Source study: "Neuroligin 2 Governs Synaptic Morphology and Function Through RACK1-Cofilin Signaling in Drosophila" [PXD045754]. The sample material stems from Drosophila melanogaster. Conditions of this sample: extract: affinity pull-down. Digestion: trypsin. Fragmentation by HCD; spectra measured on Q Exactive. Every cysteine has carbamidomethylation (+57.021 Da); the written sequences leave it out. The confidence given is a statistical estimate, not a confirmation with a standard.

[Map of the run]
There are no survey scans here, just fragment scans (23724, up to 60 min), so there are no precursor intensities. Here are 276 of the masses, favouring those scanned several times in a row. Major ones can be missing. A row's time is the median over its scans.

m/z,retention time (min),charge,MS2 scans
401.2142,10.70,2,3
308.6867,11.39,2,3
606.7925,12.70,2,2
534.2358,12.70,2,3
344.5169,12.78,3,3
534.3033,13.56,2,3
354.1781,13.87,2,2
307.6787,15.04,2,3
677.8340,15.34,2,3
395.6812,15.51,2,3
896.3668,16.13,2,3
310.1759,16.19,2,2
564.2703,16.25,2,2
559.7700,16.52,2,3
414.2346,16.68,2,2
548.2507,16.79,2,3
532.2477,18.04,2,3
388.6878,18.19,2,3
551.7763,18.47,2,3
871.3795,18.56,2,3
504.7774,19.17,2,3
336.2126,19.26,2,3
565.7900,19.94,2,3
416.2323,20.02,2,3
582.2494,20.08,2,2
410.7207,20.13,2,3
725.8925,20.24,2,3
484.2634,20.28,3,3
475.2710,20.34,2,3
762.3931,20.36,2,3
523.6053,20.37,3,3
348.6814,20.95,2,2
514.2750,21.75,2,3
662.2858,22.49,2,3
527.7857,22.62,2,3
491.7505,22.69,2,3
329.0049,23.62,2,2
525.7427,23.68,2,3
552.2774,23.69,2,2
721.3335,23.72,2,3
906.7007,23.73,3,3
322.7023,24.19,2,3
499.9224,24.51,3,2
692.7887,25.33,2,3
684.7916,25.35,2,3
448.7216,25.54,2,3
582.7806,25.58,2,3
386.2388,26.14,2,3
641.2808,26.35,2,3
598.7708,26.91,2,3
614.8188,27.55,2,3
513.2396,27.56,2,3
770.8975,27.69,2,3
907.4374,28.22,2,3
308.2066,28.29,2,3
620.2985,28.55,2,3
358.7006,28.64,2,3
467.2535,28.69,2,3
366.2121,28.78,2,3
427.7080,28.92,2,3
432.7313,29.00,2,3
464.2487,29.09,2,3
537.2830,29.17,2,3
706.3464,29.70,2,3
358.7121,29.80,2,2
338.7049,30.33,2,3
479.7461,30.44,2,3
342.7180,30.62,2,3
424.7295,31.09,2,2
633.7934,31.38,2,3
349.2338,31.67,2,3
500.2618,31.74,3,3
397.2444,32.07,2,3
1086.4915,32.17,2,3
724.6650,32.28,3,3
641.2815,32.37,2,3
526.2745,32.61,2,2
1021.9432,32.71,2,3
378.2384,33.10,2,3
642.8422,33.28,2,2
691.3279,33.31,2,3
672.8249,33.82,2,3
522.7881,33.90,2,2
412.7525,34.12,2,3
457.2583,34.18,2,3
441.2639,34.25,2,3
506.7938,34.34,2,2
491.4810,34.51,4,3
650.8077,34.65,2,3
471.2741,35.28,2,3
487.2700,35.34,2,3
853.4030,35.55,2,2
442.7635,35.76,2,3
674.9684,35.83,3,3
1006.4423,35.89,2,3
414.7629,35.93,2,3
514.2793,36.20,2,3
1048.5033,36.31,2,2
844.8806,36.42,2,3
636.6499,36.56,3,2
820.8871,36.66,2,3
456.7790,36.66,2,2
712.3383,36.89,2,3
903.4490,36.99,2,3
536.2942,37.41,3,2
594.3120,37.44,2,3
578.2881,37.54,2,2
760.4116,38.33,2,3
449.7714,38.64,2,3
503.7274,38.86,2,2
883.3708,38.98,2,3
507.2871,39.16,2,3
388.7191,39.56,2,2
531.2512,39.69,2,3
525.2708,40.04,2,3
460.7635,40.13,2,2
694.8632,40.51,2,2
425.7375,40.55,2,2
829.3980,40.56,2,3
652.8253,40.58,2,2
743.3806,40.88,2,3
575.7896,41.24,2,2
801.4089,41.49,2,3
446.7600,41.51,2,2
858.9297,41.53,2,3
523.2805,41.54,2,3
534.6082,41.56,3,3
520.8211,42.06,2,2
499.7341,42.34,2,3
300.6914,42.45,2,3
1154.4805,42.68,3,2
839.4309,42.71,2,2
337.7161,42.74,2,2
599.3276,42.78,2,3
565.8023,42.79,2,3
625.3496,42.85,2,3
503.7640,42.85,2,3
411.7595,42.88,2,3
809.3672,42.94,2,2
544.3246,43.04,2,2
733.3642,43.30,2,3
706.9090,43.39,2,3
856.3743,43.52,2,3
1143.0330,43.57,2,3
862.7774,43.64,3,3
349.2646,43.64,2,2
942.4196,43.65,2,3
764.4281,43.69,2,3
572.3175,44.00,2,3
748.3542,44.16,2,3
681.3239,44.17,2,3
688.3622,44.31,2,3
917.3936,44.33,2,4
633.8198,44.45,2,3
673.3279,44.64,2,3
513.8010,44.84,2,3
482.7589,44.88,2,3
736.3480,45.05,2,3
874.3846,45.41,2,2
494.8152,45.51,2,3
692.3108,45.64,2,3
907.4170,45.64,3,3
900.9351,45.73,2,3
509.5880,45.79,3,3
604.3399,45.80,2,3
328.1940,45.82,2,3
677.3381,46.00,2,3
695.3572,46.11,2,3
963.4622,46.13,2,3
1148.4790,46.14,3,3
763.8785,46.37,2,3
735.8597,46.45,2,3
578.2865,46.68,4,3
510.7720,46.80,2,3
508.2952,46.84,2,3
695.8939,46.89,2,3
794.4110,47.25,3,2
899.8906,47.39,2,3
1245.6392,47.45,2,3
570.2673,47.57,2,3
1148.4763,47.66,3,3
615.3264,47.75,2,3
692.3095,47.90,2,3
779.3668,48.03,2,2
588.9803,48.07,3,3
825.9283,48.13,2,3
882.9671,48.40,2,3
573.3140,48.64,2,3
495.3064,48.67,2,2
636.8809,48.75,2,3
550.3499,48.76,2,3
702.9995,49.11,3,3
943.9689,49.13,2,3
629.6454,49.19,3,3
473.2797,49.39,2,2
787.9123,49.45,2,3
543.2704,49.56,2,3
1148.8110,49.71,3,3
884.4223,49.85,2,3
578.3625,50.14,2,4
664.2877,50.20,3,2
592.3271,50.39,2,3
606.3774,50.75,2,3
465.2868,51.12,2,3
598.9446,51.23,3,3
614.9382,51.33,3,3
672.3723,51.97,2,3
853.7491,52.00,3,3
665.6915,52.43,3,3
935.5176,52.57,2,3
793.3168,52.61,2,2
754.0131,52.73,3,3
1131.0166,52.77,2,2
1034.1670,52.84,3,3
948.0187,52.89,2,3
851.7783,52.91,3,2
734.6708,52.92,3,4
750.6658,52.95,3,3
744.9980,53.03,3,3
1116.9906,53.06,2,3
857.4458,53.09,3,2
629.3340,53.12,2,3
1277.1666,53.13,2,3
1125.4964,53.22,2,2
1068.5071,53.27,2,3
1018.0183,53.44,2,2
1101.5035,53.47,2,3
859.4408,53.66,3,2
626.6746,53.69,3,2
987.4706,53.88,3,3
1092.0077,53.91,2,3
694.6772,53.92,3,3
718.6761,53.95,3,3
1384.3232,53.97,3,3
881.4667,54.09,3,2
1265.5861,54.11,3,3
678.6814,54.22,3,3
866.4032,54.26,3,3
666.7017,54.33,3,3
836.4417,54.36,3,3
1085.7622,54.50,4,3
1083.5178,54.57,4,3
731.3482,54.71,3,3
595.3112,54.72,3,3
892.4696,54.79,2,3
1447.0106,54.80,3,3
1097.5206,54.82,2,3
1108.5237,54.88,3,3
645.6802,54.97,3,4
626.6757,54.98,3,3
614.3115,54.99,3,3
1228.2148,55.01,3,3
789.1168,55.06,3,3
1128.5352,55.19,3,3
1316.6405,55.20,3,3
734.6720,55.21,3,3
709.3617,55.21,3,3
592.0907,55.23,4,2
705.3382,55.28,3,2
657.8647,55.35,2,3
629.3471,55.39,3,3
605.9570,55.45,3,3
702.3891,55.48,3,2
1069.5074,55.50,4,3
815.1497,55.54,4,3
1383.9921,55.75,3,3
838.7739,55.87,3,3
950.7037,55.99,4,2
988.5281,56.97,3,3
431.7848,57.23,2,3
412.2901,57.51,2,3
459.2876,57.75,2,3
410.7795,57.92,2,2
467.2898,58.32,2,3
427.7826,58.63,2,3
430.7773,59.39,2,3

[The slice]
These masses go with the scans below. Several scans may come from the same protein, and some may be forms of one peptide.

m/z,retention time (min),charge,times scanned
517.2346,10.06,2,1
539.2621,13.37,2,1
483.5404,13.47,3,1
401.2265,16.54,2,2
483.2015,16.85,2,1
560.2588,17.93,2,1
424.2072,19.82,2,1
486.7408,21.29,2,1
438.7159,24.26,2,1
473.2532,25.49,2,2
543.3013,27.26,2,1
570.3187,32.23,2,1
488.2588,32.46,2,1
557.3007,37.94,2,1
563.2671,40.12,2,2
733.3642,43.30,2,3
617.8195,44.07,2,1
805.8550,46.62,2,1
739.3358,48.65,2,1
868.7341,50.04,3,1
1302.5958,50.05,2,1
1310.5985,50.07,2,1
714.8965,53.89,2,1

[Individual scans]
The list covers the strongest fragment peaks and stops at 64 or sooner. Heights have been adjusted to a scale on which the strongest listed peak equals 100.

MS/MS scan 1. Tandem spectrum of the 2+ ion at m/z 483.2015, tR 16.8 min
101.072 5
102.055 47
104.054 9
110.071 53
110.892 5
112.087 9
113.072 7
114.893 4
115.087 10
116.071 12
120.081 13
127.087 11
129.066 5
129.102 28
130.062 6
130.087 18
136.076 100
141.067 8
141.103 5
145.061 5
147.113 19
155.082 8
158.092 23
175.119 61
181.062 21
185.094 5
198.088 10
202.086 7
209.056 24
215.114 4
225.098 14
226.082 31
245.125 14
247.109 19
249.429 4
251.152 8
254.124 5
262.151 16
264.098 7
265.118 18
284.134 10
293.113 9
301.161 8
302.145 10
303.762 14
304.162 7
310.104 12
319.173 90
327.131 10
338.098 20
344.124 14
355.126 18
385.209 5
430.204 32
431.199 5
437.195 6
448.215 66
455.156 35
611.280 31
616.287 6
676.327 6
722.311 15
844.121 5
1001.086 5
Fragment assignments: 175.12 y1 | 262.15 y2 | 319.17 y3 | 448.22 y4 | 611.28 y5 | 226.08 b2 | 355.13 b3 | 158.09 y1-NH3 | 245.13 y2-NH3 | 301.16 y3-H2O | 302.15 y3-NH3 | 430.20 y4-H2O | 722.31 y6-H2O | 209.06 b2-NH3 | 338.10 b3-NH3 | 198.09 a2 | 327.13 a3 | 145.06 internal-GS | 265.12 internal-EY-CO | 293.11 internal-EY | 101.07 imm(Q) | 102.06 imm(E) | 112.09 imm(R-NH3) | 136.08 imm(Y)
Best match: [Gln->pyro-Glu]-QNEYEGSR
Confidence in the match: 99%
Source protein: Thioredoxin domain-containing protein 5 homolog (prtp, Q9VYV3)

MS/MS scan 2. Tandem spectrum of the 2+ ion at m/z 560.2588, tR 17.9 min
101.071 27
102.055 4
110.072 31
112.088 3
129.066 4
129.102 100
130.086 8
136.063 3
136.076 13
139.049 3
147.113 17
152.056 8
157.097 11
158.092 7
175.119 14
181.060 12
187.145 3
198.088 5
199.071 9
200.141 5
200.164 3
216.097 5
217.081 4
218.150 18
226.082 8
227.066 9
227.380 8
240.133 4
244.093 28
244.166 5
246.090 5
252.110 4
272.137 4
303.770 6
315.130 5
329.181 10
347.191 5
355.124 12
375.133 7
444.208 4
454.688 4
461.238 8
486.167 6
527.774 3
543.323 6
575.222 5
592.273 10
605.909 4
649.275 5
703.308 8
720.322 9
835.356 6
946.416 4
Fragment assignments: 147.11 y1 | 218.15 y2 | 347.19 y3 | 461.24 y4 | 592.27 y5 | 720.32 y6 | 835.36 y7 | 157.10 b2 | 130.09 y1-NH3 | 200.14 y2-H2O | 329.18 y3-H2O | 444.21 y4-NH3 | 703.31 y6-NH3 | 129.10 a2 | 216.10 internal-QD-CO | 244.09 internal-QD | 246.09 internal-MN | 315.13 internal-NEA | 375.13 internal-DQM | 101.07 imm(Q) | 102.06 imm(E)
Best match: GVQDQMNEAK
Confidence in the match: 99%
Source protein: Short stop, isoform H (shot, A1Z9J3)

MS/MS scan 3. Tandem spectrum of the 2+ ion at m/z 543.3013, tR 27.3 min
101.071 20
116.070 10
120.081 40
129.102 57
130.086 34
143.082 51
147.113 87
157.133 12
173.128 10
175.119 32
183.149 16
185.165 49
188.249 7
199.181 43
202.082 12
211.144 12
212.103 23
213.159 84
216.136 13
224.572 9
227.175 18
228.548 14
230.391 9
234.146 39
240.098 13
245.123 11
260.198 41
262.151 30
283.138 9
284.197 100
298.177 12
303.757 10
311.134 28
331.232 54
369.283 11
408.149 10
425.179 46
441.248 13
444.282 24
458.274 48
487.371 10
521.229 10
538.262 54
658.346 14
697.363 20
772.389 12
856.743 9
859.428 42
Fragment assignments: 175.12 y1 | 262.15 y2 | 458.27 y4 | 658.35 y6 | 772.39 y7 | 859.43 y8 | 227.18 b2 | 245.12 y2-NH3 | 441.25 y4-NH3 | 199.18 a2
Best match: LLSNAEPVSR
Confidence in the match: 99%
Source protein: Short stop, isoform H (shot, A1Z9J3)

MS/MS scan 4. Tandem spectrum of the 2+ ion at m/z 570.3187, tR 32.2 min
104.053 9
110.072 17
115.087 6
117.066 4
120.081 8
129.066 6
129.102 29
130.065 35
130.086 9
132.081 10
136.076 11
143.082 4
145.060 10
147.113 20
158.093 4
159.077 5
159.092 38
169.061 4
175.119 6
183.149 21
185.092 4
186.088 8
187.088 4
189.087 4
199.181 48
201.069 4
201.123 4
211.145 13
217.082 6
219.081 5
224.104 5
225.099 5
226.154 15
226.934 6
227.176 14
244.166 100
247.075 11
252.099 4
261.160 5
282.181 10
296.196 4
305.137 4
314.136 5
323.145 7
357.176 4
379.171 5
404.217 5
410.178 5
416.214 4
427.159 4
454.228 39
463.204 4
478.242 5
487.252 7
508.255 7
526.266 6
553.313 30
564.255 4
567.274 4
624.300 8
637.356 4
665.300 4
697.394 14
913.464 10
Fragment assignments: 147.11 y1 | 244.17 y2 | 416.21 y4 | 487.25 y5 | 697.39 y7 | 913.46 y9 | 227.18 b2 | 129.10 y1-H2O | 130.09 y1-NH3 | 226.15 y2-H2O | 296.20 b3-H2O | 199.18 a2 | 282.18 internal-PIA | 314.14 internal-SEP | 357.18 internal-IAGD | 454.23 internal-PIAGD
Best match: IISEPIAGDPK
Confidence in the match: 99%
Source protein: Short stop, isoform H (shot, A1Z9J3)

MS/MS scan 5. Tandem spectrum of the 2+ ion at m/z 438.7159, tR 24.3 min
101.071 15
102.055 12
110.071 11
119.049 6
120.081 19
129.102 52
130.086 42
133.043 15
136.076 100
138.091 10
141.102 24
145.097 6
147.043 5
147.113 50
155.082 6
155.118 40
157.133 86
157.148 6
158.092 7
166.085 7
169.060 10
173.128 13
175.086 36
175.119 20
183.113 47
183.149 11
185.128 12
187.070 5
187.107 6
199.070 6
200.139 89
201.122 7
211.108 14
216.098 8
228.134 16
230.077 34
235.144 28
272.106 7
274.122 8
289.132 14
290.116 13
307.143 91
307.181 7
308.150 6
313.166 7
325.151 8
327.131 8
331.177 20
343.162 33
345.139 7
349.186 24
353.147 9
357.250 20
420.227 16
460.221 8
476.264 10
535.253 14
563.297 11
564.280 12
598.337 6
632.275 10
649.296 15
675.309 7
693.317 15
Fragment assignments: 147.11 y1 | 307.14 y2 | 420.23 y3 | 535.25 y4 | 649.30 y5 | 325.15 y5++ | 228.13 b2 | 129.10 y1-H2O | 130.09 y1-NH3 | 289.13 y2-H2O | 290.12 y2-NH3 | 632.28 y5-NH3 | 211.11 b2-NH3 | 200.14 a2 | 343.16 internal-LND | 133.04 imm(C(cam))
Best match: NLNDICK
Confidence in the match: 99%
Source protein: Short stop, isoform H (shot, A1Z9J3)

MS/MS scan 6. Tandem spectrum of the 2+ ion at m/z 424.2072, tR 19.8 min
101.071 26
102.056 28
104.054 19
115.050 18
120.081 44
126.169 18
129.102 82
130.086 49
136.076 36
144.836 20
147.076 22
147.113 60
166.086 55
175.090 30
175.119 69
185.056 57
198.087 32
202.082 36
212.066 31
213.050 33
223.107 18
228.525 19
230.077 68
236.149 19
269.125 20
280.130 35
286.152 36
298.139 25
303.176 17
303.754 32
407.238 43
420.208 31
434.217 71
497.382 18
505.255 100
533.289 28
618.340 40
Fragment assignments: 175.12 y1 | 303.18 y2 | 434.22 y3 | 505.26 y4 | 618.34 y5 | 230.08 b2 | 286.15 y2-NH3 | 212.07 b2-H2O | 213.05 b2-NH3 | 202.08 a2 | 101.07 imm(Q) | 104.05 imm(M)
Best match: DNIAMQR
Confidence in the match: 99%
Source protein: Heat shock 70 kDa protein cognate 5 (Hsc70-5, P29845)

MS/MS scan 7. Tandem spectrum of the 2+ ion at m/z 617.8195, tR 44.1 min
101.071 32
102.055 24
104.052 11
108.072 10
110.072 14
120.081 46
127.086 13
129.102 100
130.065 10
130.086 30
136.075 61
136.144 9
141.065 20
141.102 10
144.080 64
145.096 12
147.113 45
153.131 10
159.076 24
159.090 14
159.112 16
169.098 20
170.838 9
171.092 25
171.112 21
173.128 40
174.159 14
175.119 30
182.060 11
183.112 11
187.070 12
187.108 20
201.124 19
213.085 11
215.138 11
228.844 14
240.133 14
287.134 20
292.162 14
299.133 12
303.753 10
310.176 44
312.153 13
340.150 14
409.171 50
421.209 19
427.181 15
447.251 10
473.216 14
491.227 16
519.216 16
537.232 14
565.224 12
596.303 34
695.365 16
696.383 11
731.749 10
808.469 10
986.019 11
Fragment assignments: 147.11 y1 | 310.18 y2 | 596.30 y5 | 695.37 y6 | 340.15 b3 | 427.18 b4 | 129.10 y1-H2O | 130.09 y1-NH3 | 421.21 y3-NH3 | 409.17 b4-H2O | 213.09 a2 | 312.15 a3 | 287.13 internal-SAQ | 101.07 imm(Q) | 102.06 imm(E) | 136.08 imm(Y)
Best match: [Gln->pyro-Glu]-QEVSLVSAQYK
Confidence in the match: 99%
Source protein: Short stop, isoform H (shot, A1Z9J3)

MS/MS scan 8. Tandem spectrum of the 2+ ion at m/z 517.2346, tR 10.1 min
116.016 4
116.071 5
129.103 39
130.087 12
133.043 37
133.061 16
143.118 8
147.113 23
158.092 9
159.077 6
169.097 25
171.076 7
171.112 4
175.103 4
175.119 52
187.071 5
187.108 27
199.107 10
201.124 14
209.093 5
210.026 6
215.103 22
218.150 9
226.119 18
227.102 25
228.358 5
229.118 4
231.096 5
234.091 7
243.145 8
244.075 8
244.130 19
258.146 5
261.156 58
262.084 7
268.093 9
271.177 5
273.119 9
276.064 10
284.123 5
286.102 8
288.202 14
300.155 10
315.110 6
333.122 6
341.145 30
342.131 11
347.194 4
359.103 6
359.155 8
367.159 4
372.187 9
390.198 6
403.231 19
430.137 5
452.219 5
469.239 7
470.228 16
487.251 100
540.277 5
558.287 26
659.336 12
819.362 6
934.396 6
Fragment assignments: 147.11 y1 | 261.16 y2 | 390.20 y3 | 487.25 y4 | 244.13 y4++ | 558.29 y5 | 659.34 y6 | 819.36 y7 | 934.40 y8 | 215.10 b2 | 129.10 y1-H2O | 130.09 y1-NH3 | 243.15 y2-H2O | 372.19 y3-H2O | 469.24 y4-H2O | 470.23 y4-NH3 | 540.28 y5-H2O | 187.11 a2 | 315.11 internal-CTA-H2O | 333.12 internal-CTA | 341.15 internal-PEN | 133.04 imm(C(cam))
Best match: VDCTAPENK
Confidence in the match: 99%
Source protein: Thioredoxin domain-containing protein 5 homolog (prtp, Q9VYV3)

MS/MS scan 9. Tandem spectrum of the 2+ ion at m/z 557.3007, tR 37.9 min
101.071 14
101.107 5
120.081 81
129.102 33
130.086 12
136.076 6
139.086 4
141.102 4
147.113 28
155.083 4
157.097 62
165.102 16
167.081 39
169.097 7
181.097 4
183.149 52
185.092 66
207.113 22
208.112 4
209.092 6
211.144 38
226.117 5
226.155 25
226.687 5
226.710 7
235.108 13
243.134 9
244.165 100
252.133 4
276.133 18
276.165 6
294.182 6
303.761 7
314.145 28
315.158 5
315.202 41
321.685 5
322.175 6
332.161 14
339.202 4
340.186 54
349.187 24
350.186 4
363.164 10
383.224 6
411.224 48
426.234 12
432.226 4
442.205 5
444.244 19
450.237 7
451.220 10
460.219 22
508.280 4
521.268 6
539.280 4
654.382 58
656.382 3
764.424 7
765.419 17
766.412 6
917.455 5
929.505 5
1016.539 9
Fragment assignments: 147.11 y1 | 244.17 y2 | 315.20 y3 | 444.24 y4 | 654.38 y6 | 929.51 y8 | 1016.54 y9 | 185.09 b2 | 332.16 b3 | 460.22 b4 | 129.10 y1-H2O | 130.09 y1-NH3 | 226.16 y2-H2O | 426.23 y4-H2O | 764.42 y7-H2O | 765.42 y7-NH3 | 167.08 b2-H2O | 442.21 b4-H2O | 157.10 a2 | 432.23 a4 | 141.10 internal-AP-CO | 169.10 internal-AP | 183.15 internal-PI-CO | 207.11 internal-SF-CO | 211.14 internal-PI | 226.12 internal-QP | 235.11 internal-SF | 243.13 internal-IE | 276.13 internal-FQ | 322.18 internal-PIE-H2O | 339.20 internal-QPI | 340.19 internal-PIE | 363.16 internal-SFQ | 411.22 internal-PIEA | 508.28 internal-PIEAP | 101.07 imm(Q) | 101.11 imm(K) | 120.08 imm(F)
Best match: PSFQPIEAPK
Confidence in the match: 99%
Source protein: Muscle LIM protein Mlp84B (Mlp84B, Q24400)

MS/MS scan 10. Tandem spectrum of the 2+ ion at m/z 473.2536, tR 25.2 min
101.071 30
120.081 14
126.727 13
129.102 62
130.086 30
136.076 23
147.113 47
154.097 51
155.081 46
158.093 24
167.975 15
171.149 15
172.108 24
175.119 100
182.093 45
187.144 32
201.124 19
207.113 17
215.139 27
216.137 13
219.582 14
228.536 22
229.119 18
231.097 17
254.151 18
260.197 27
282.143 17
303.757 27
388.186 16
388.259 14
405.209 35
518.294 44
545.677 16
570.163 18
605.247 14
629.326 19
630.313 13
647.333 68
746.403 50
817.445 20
Fragment assignments: 175.12 y1 | 405.21 y3 | 518.29 y4 | 647.33 y5 | 746.40 y6 | 817.45 y7 | 158.09 y1-NH3 | 388.19 y3-NH3 | 629.33 y5-H2O | 630.31 y5-NH3 | 182.09 b2-H2O | 282.14 b3-NH3 | 101.07 a1 | 172.11 a2 | 187.14 internal-LT-CO | 201.12 internal-VE-CO | 215.14 internal-LT | 229.12 internal-VE | 231.10 internal-TE
Best match: QAVELTER
Confidence in the match: 99%
Source protein: Short stop, isoform H (shot, A1Z9J3)

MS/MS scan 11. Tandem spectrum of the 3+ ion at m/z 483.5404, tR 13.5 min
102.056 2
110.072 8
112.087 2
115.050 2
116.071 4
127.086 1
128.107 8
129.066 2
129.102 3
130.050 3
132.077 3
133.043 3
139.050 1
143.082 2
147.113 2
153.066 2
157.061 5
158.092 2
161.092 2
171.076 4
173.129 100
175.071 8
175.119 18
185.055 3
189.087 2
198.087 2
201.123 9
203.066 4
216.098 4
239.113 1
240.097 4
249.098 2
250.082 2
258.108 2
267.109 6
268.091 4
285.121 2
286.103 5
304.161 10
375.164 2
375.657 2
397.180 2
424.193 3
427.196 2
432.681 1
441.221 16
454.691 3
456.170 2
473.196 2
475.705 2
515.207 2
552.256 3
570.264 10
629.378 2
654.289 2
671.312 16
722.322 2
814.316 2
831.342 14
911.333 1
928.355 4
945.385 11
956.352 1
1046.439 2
Fragment assignments: 175.12 y1 | 304.16 y2 | 441.22 y3 | 570.26 y4 | 671.31 y5 | 831.34 y6 | 945.39 y7 | 473.20 y7++ | 1046.44 y8 | 201.12 b2 | 158.09 y1-NH3 | 424.19 y3-NH3 | 552.26 y4-H2O | 654.29 y5-NH3 | 814.32 y6-NH3 | 928.36 y7-NH3 | 515.21 y8-NH3++ | 173.13 a2 | 161.09 internal-ST-CO | 171.08 internal-ST-H2O | 175.07 internal-DS-CO | 185.06 internal-DS-H2O | 189.09 internal-ST | 198.09 internal-TN-H2O | 203.07 internal-DS | 216.10 internal-TN | 239.11 internal-EH-CO | 249.10 internal-EH-H2O | 267.11 internal-EH | 102.06 imm(E) | 110.07 imm(H) | 112.09 imm(R-NH3) | 133.04 imm(C(cam))
Best match: SLDSTNCTEHER
Confidence in the match: 99%
Source protein: Muscle LIM protein Mlp84B (Mlp84B, Q24400)

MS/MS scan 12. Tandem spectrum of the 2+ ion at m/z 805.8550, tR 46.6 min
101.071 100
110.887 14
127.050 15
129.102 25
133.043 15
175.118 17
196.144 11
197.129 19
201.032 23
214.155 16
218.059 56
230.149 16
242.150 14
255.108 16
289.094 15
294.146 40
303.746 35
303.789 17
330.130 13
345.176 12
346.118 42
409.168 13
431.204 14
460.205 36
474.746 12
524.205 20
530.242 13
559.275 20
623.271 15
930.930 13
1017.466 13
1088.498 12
Fragment assignments: 294.15 y2 | 409.17 y3 | 524.21 y4 | 623.27 y5 | 218.06 b2 | 346.12 b3 | 530.24 b5 | 129.10 y1-H2O | 230.15 y2-CH4SO | 345.18 y3-CH4SO | 460.21 y4-CH4SO | 559.28 y5-CH4SO | 330.13 internal-AEE | 101.07 imm(Q) | 133.04 imm(C(cam))
Best match: GCQIAEESLVDDM[Oxidation]K
Confidence in the match: 99%
Source protein: Glutamate dehydrogenase, mitochondrial (Gdh, P54385)

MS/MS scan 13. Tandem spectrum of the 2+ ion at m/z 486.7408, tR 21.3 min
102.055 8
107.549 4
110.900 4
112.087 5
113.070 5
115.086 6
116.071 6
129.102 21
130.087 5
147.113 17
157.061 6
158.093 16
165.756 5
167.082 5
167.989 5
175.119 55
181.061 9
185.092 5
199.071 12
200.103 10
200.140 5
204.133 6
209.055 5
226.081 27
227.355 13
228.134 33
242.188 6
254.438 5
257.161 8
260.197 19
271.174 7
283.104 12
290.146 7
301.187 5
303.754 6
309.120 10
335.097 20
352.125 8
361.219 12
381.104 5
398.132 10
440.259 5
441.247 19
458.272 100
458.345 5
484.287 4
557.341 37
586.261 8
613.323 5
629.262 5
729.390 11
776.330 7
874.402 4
Fragment assignments: 175.12 y1 | 361.22 y3 | 458.27 y4 | 557.34 y5 | 729.39 y7 | 158.09 y1-NH3 | 257.16 y2-NH3 | 440.26 y4-H2O | 441.25 y4-NH3 | 226.08 b2-H2O | 283.10 b3-H2O | 398.13 b4-H2O | 102.06 a1 | 167.08 internal-PS-H2O | 185.09 internal-PS | 112.09 imm(R-NH3)
Best match: ENGDVPSVR
Confidence in the match: 99%
Source protein: Muscle LIM protein Mlp84B (Mlp84B, Q24400)

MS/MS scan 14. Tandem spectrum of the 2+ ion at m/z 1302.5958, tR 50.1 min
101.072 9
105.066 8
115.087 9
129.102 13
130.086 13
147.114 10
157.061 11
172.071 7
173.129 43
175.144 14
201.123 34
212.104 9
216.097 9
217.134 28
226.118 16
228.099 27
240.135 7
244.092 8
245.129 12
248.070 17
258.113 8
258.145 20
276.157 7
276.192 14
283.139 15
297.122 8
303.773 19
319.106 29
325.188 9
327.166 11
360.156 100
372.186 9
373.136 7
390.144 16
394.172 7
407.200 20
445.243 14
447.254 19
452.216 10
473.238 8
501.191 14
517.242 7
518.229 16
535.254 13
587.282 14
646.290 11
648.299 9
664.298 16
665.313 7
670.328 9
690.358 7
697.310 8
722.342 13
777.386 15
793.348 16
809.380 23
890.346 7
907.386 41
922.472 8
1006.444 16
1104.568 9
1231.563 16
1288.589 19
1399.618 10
Fragment assignments: 147.11 y1 | 276.16 y2 | 407.20 y3 | 535.25 y4 | 664.30 y5 | 793.35 y6 | 907.39 y7 | 1006.44 y8 | 1231.56 y10 | 1288.59 y11 | 201.12 b2 | 258.15 b3 | 372.19 b4 | 129.10 y1-H2O | 130.09 y1-NH3 | 517.24 y4-H2O | 518.23 y4-NH3 | 646.29 y5-H2O | 890.35 y7-NH3 | 1399.62 y12-NH3 | 240.14 b3-H2O | 452.22 b5-NH3 | 173.13 a2 | 283.14 internal-QGP | 325.19 internal-PQV | 360.16 internal-PFD | 373.14 internal-NEE | 473.24 internal-PFDL | 587.28 internal-PFDLN | 101.07 imm(Q)
Best match: TVGNPFDLNTEQGPQVNEEQMEK
Confidence in the match: 99%
Source protein: aldehyde dehydrogenase (NAD(+)) (Q4QPQ0)

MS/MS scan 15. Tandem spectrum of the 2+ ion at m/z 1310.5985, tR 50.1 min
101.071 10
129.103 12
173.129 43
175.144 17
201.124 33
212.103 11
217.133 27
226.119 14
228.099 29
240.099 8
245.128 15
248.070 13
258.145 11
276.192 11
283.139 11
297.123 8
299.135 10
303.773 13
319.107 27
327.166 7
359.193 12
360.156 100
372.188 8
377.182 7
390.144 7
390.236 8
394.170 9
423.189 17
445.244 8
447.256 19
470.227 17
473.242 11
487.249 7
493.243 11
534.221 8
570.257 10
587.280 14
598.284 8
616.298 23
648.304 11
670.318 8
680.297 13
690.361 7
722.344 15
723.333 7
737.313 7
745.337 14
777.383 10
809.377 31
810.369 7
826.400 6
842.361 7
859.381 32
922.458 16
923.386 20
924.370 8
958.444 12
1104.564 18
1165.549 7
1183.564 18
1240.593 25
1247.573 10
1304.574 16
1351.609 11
Against scan 14, this peptide measures about 16.01 Da heavier. Recurring here: scan 14's b2, b3 and b4. Moved by the same mass: scan 14's y5 to 680.30, y7 to 923.39, y10 to 1247.57, y11 to 1304.57.
Fragment assignments: 423.19 y3 | 680.30 y5 | 923.39 y7 | 1247.57 y10 | 1304.57 y11 | 201.12 b2 | 258.15 b3 | 372.19 b4 | 616.30 b6 | 958.44 b9 | 129.10 y1-H2O | 359.19 y3-CH4SO | 487.25 y4-CH4SO | 534.22 y4-NH3 | 745.34 y6-CH4SO | 859.38 y7-CH4SO | 1183.56 y10-CH4SO | 826.40 b8-H2O | 173.13 a2 | 283.14 internal-QGP | 360.16 internal-PFD | 473.24 internal-PFDL | 587.28 internal-PFDLN | 101.07 imm(Q)
Best match: TVGNPFDLNTEQGPQVNEEQM[Oxidation]EK
Confidence in the match: 90%
Source protein: aldehyde dehydrogenase (NAD(+)) (Q4QPQ0)

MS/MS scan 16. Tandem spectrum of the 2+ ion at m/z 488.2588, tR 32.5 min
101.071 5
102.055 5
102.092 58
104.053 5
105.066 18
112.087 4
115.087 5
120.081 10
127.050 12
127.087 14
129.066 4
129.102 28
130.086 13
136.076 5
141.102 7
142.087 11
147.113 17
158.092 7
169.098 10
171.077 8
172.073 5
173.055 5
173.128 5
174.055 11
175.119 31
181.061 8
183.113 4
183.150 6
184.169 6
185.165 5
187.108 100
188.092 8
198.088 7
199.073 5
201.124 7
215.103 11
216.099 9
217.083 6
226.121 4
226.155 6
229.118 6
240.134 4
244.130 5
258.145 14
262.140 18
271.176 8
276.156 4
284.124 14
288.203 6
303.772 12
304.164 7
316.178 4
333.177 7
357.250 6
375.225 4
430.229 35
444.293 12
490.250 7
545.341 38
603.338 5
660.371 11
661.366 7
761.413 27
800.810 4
Fragment assignments: 175.12 y1 | 288.20 y2 | 444.29 y4 | 545.34 y5 | 660.37 y6 | 761.41 y7 | 215.10 b2 | 158.09 y1-NH3 | 271.18 y2-NH3 | 187.11 a2 | 240.13 internal-TGV-H2O | 258.15 internal-TGV | 112.09 imm(R-NH3)
Best match: DVTDTGVLR
Confidence in the match: 99%
Source protein: Short stop, isoform H (shot, A1Z9J3)

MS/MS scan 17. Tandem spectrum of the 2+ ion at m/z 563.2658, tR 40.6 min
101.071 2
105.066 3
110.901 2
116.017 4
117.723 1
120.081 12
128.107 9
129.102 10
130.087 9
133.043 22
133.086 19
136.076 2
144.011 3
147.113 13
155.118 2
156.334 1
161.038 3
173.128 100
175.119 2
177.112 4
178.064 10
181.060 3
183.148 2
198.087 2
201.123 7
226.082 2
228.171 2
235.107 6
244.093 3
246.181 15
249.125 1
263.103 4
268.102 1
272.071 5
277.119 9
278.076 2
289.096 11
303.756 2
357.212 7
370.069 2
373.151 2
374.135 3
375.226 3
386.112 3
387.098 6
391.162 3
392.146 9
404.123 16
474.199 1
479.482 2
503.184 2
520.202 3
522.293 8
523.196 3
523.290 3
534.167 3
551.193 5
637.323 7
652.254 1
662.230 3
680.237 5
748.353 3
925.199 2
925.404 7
Fragment assignments: 147.11 y1 | 246.18 y2 | 375.23 y3 | 522.29 y4 | 637.32 y5 | 925.40 y7 | 201.12 b2 | 129.10 y1-H2O | 130.09 y1-NH3 | 228.17 y2-H2O | 357.21 y3-H2O | 748.35 y6-NH3 | 173.13 a2 | 235.11 internal-DF-CO | 244.09 internal-QD | 249.13 internal-FE-CO | 263.10 internal-DF | 277.12 internal-FE | 289.10 internal-CQ | 374.14 internal-DFE-H2O | 391.16 internal-QDF | 392.15 internal-DFE | 404.12 internal-CQD | 520.20 internal-QDFE | 551.19 internal-CQDF | 101.07 imm(Q) | 120.08 imm(F) | 133.04 imm(C(cam))
Best match: SICQDFEVK
Confidence in the match: 99%
Source protein: Thioredoxin domain-containing protein 5 homolog (prtp, Q9VYV3)

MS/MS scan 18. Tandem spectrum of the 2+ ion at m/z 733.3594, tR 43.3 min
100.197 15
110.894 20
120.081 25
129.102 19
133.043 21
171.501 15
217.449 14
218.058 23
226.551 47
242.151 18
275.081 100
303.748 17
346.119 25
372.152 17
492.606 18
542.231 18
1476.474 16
Fragment assignments: 218.06 b2 | 275.08 b3 | 346.12 b4 | 129.10 y1-H2O | 133.04 a1 | 242.15 internal-QL | 120.08 imm(F)
Best match: CGGAVFAAEQQLSK
Confidence in the match: 60%
Source protein: Muscle LIM protein Mlp84B (Mlp84B, Q24400), if the peptide is right

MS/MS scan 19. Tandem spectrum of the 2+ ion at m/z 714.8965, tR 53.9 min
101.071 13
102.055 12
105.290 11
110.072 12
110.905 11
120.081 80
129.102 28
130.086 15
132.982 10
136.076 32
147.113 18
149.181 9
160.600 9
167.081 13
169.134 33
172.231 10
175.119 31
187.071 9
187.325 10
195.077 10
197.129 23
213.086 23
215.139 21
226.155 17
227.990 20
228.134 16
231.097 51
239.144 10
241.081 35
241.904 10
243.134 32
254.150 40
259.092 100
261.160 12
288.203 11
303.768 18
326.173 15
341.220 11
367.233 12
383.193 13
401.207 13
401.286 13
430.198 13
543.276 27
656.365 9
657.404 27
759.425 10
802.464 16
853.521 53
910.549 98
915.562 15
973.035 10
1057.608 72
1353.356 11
Fragment assignments: 175.12 y1 | 288.20 y2 | 401.29 y3 | 657.40 y5 | 853.52 y7 | 910.55 y8 | 1057.61 y9 | 259.09 b2 | 241.08 b2-H2O | 102.06 a1 | 231.10 a2 | 169.13 internal-PV-CO | 197.13 internal-PV | 215.14 internal-EI-CO | 228.13 internal-VQ | 243.13 internal-EI | 254.15 internal-GPV | 261.16 internal-IF | 101.07 imm(Q) | 120.08 imm(F)
Best match: EEIFGPVQQLIR
Confidence in the match: 99%
Source protein: aldehyde dehydrogenase (NAD(+)) (Q4QPQ0)

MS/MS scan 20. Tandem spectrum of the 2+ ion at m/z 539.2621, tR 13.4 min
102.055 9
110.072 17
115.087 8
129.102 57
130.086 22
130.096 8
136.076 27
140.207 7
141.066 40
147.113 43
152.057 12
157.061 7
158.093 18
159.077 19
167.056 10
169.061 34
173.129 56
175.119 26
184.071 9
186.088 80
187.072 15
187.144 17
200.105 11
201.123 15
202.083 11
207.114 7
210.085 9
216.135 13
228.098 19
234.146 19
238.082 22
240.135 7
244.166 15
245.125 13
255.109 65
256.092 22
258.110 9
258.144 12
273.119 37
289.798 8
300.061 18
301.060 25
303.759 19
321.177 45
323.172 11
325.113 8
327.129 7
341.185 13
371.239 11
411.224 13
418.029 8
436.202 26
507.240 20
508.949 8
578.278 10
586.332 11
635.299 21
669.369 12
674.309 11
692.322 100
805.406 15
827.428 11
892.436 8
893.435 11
Fragment assignments: 147.11 y1 | 234.15 y2 | 321.18 y3 | 436.20 y4 | 507.24 y5 | 578.28 y6 | 635.30 y7 | 692.32 y8 | 805.41 y9 | 892.44 y10 | 186.09 b2 | 273.12 b3 | 129.10 y1-H2O | 130.09 y1-NH3 | 216.14 y2-H2O | 674.31 y8-H2O | 169.06 b2-NH3 | 255.11 b3-H2O | 256.09 b3-NH3 | 158.09 a2 | 245.13 a3 | 159.08 internal-AD-CO | 173.13 internal-SL-CO | 184.07 internal-NS-H2O | 187.07 internal-AD | 200.11 internal-GAA | 201.12 internal-SL | 202.08 internal-NS | 240.14 internal-SLG-H2O | 258.11 internal-AAD | 258.14 internal-SLG
Best match: ANSLGGAADSSK
Confidence in the match: 99%
Source protein: Short stop, isoform H (shot, A1Z9J3)

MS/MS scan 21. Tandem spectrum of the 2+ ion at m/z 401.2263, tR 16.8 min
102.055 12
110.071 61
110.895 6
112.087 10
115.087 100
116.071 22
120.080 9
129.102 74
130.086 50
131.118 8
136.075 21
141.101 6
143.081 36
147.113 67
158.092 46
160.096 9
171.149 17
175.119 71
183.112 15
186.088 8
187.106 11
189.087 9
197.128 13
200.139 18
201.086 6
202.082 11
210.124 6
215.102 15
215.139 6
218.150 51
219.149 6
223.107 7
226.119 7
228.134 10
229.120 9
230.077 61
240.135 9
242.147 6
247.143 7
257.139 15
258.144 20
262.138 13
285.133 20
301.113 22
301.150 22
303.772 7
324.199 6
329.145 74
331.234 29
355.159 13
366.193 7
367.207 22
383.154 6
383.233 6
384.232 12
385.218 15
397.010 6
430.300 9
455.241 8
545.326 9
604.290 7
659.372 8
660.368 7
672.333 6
Fragment assignments: 147.11 y1 | 218.15 y2 | 331.23 y3 | 430.30 y4 | 545.33 y5 | 659.37 y6 | 143.08 b2 | 129.10 y1-H2O | 130.09 y1-NH3 | 200.14 y2-H2O | 115.09 a2 | 301.11 internal-AND | 329.15 internal-NDV
Best match: AANDVIAK
Confidence in the match: 99%
Source protein: Short stop, isoform H (shot, A1Z9J3)

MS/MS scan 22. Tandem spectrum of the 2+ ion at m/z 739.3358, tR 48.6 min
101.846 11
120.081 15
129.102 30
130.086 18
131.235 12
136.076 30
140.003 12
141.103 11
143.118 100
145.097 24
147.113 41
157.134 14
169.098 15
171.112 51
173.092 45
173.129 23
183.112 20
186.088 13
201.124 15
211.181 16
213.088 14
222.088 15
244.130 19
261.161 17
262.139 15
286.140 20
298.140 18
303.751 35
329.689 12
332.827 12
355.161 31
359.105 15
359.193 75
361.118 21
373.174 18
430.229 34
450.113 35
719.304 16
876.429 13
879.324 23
Fragment assignments: 147.11 y1 | 262.14 y2 | 359.19 y3 | 430.23 y4 | 719.30 y6 | 879.32 y7 | 171.11 b2 | 286.14 b3 | 373.17 b4 | 129.10 y1-H2O | 130.09 y1-NH3 | 244.13 y2-H2O | 355.16 b4-H2O | 143.12 a2 | 141.10 internal-AP-CO | 169.10 internal-AP | 173.13 internal-SI-CO | 183.11 internal-SI-H2O | 201.12 internal-SI | 213.09 internal-PD | 298.14 internal-EAP | 361.12 internal-CEA | 450.11 internal-CCE
Best match: GLDSILCCEAPDK
Confidence in the match: 99%
Source protein: Muscle LIM protein Mlp84B (Mlp84B, Q24400)

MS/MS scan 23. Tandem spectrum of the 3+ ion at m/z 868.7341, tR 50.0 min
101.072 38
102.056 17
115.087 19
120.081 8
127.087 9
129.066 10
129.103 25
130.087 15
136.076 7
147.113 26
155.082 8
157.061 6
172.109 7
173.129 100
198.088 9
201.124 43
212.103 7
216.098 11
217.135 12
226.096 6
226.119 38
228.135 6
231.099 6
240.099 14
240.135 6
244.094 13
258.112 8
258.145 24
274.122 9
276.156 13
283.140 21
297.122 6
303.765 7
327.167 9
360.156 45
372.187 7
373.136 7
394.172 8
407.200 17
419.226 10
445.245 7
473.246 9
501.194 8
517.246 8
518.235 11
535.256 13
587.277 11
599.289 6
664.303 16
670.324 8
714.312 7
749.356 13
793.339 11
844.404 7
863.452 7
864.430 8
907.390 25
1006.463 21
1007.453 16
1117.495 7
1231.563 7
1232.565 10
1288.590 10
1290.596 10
The same neutral mass as scan 14, at another charge and at about the same time. Recurring here: scan 14's y3, y4, y5, y6, y7, y8, y10 and y11.
Fragment assignments: 147.11 y1 | 276.16 y2 | 407.20 y3 | 535.26 y4 | 664.30 y5 | 793.34 y6 | 907.39 y7 | 1006.46 y8 | 1231.56 y10 | 1288.59 y11 | 201.12 b2 | 258.15 b3 | 372.19 b4 | 844.40 b8 | 129.10 y1-H2O | 130.09 y1-NH3 | 517.25 y4-H2O | 518.24 y4-NH3 | 1117.50 y9-NH3 | 240.14 b3-H2O | 599.29 b6-NH3 | 714.31 b7-NH3 | 173.13 a2 | 127.09 internal-GP-CO | 155.08 internal-GP | 198.09 internal-NT-H2O | 212.10 internal-NP | 216.10 internal-NT | 226.12 internal-PQ | 228.14 internal-LN | 231.10 internal-TE | 244.09 internal-NE | 283.14 internal-QGP | 360.16 internal-PFD | 373.14 internal-NEE | 501.19 internal-NEEQ | 101.07 imm(Q) | 102.06 imm(E) | 120.08 imm(F) | 1232.57 y10 13C
Best match: TVGNPFDLNTEQGPQVNEEQMEK
Confidence in the match: 99%
Source protein: aldehyde dehydrogenase (NAD(+)) (Q4QPQ0)

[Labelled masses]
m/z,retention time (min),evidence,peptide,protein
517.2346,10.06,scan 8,VDCTAPENK,prtp
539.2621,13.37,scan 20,ANSLGGAADSSK,shot
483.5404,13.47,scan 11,SLDSTNCTEHER,Mlp84B
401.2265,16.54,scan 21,AANDVIAK,shot
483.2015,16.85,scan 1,[Gln->pyro-Glu]-QNEYEGSR,prtp
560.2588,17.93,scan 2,GVQDQMNEAK,shot
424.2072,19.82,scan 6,DNIAMQR,Hsc70-5
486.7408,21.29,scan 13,ENGDVPSVR,Mlp84B
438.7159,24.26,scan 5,NLNDICK,shot
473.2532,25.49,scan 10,QAVELTER,shot
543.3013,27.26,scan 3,LLSNAEPVSR,shot
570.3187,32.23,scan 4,IISEPIAGDPK,shot
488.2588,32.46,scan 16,DVTDTGVLR,shot
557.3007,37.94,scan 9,PSFQPIEAPK,Mlp84B
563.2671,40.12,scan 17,SICQDFEVK,prtp
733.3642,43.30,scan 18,CGGAVFAAEQQLSK (uncertain),"Mlp84B, if the peptide is right"
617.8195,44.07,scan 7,[Gln->pyro-Glu]-QEVSLVSAQYK,shot
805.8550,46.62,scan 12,GCQIAEESLVDDM[Oxidation]K,Gdh
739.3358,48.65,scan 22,GLDSILCCEAPDK,Mlp84B
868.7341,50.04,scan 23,TVGNPFDLNTEQGPQVNEEQMEK,aldehyde dehydrogenase (NAD(+)) (Q4QPQ0)
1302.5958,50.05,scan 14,TVGNPFDLNTEQGPQVNEEQMEK,aldehyde dehydrogenase (NAD(+)) (Q4QPQ0)
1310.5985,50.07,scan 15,TVGNPFDLNTEQGPQVNEEQM[Oxidation]EK,aldehyde dehydrogenase (NAD(+)) (Q4QPQ0)
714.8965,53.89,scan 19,EEIFGPVQQLIR,aldehyde dehydrogenase (NAD(+)) (Q4QPQ0)

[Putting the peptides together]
- Scans 1, 8 and 17: 3 peptides of Thioredoxin domain-containing protein 5 homolog (prtp, Q9VYV3). These scans cover residues 229-237, 360-368 and 391-398 of its 416 residues.
- Scans 2, 3, 4, 5, 7, 10, 16, 20 and 21: 9 peptides of Short stop, isoform H (shot, A1Z9J3). These scans cover residues 5160-5170, 5214-5234, 5483-5491, 5779-5785, 5894-5905, 7260-7267, 7481-7488 and 7770-7779 of its 8805 residues.
- Scans 9, 11, 13 and 22: 4 peptides of Muscle LIM protein Mlp84B (Mlp84B, Q24400). These scans cover residues 2-11, 45-56, 93-101 and 153-165 of its 495 residues. Scan 18 may belong here too.
- Scans 14, 15, 19 and 23: 2 peptides of aldehyde dehydrogenase (NAD(+)) (Q4QPQ0). These scans cover residues 392-414 and 461-472 of its 563 residues.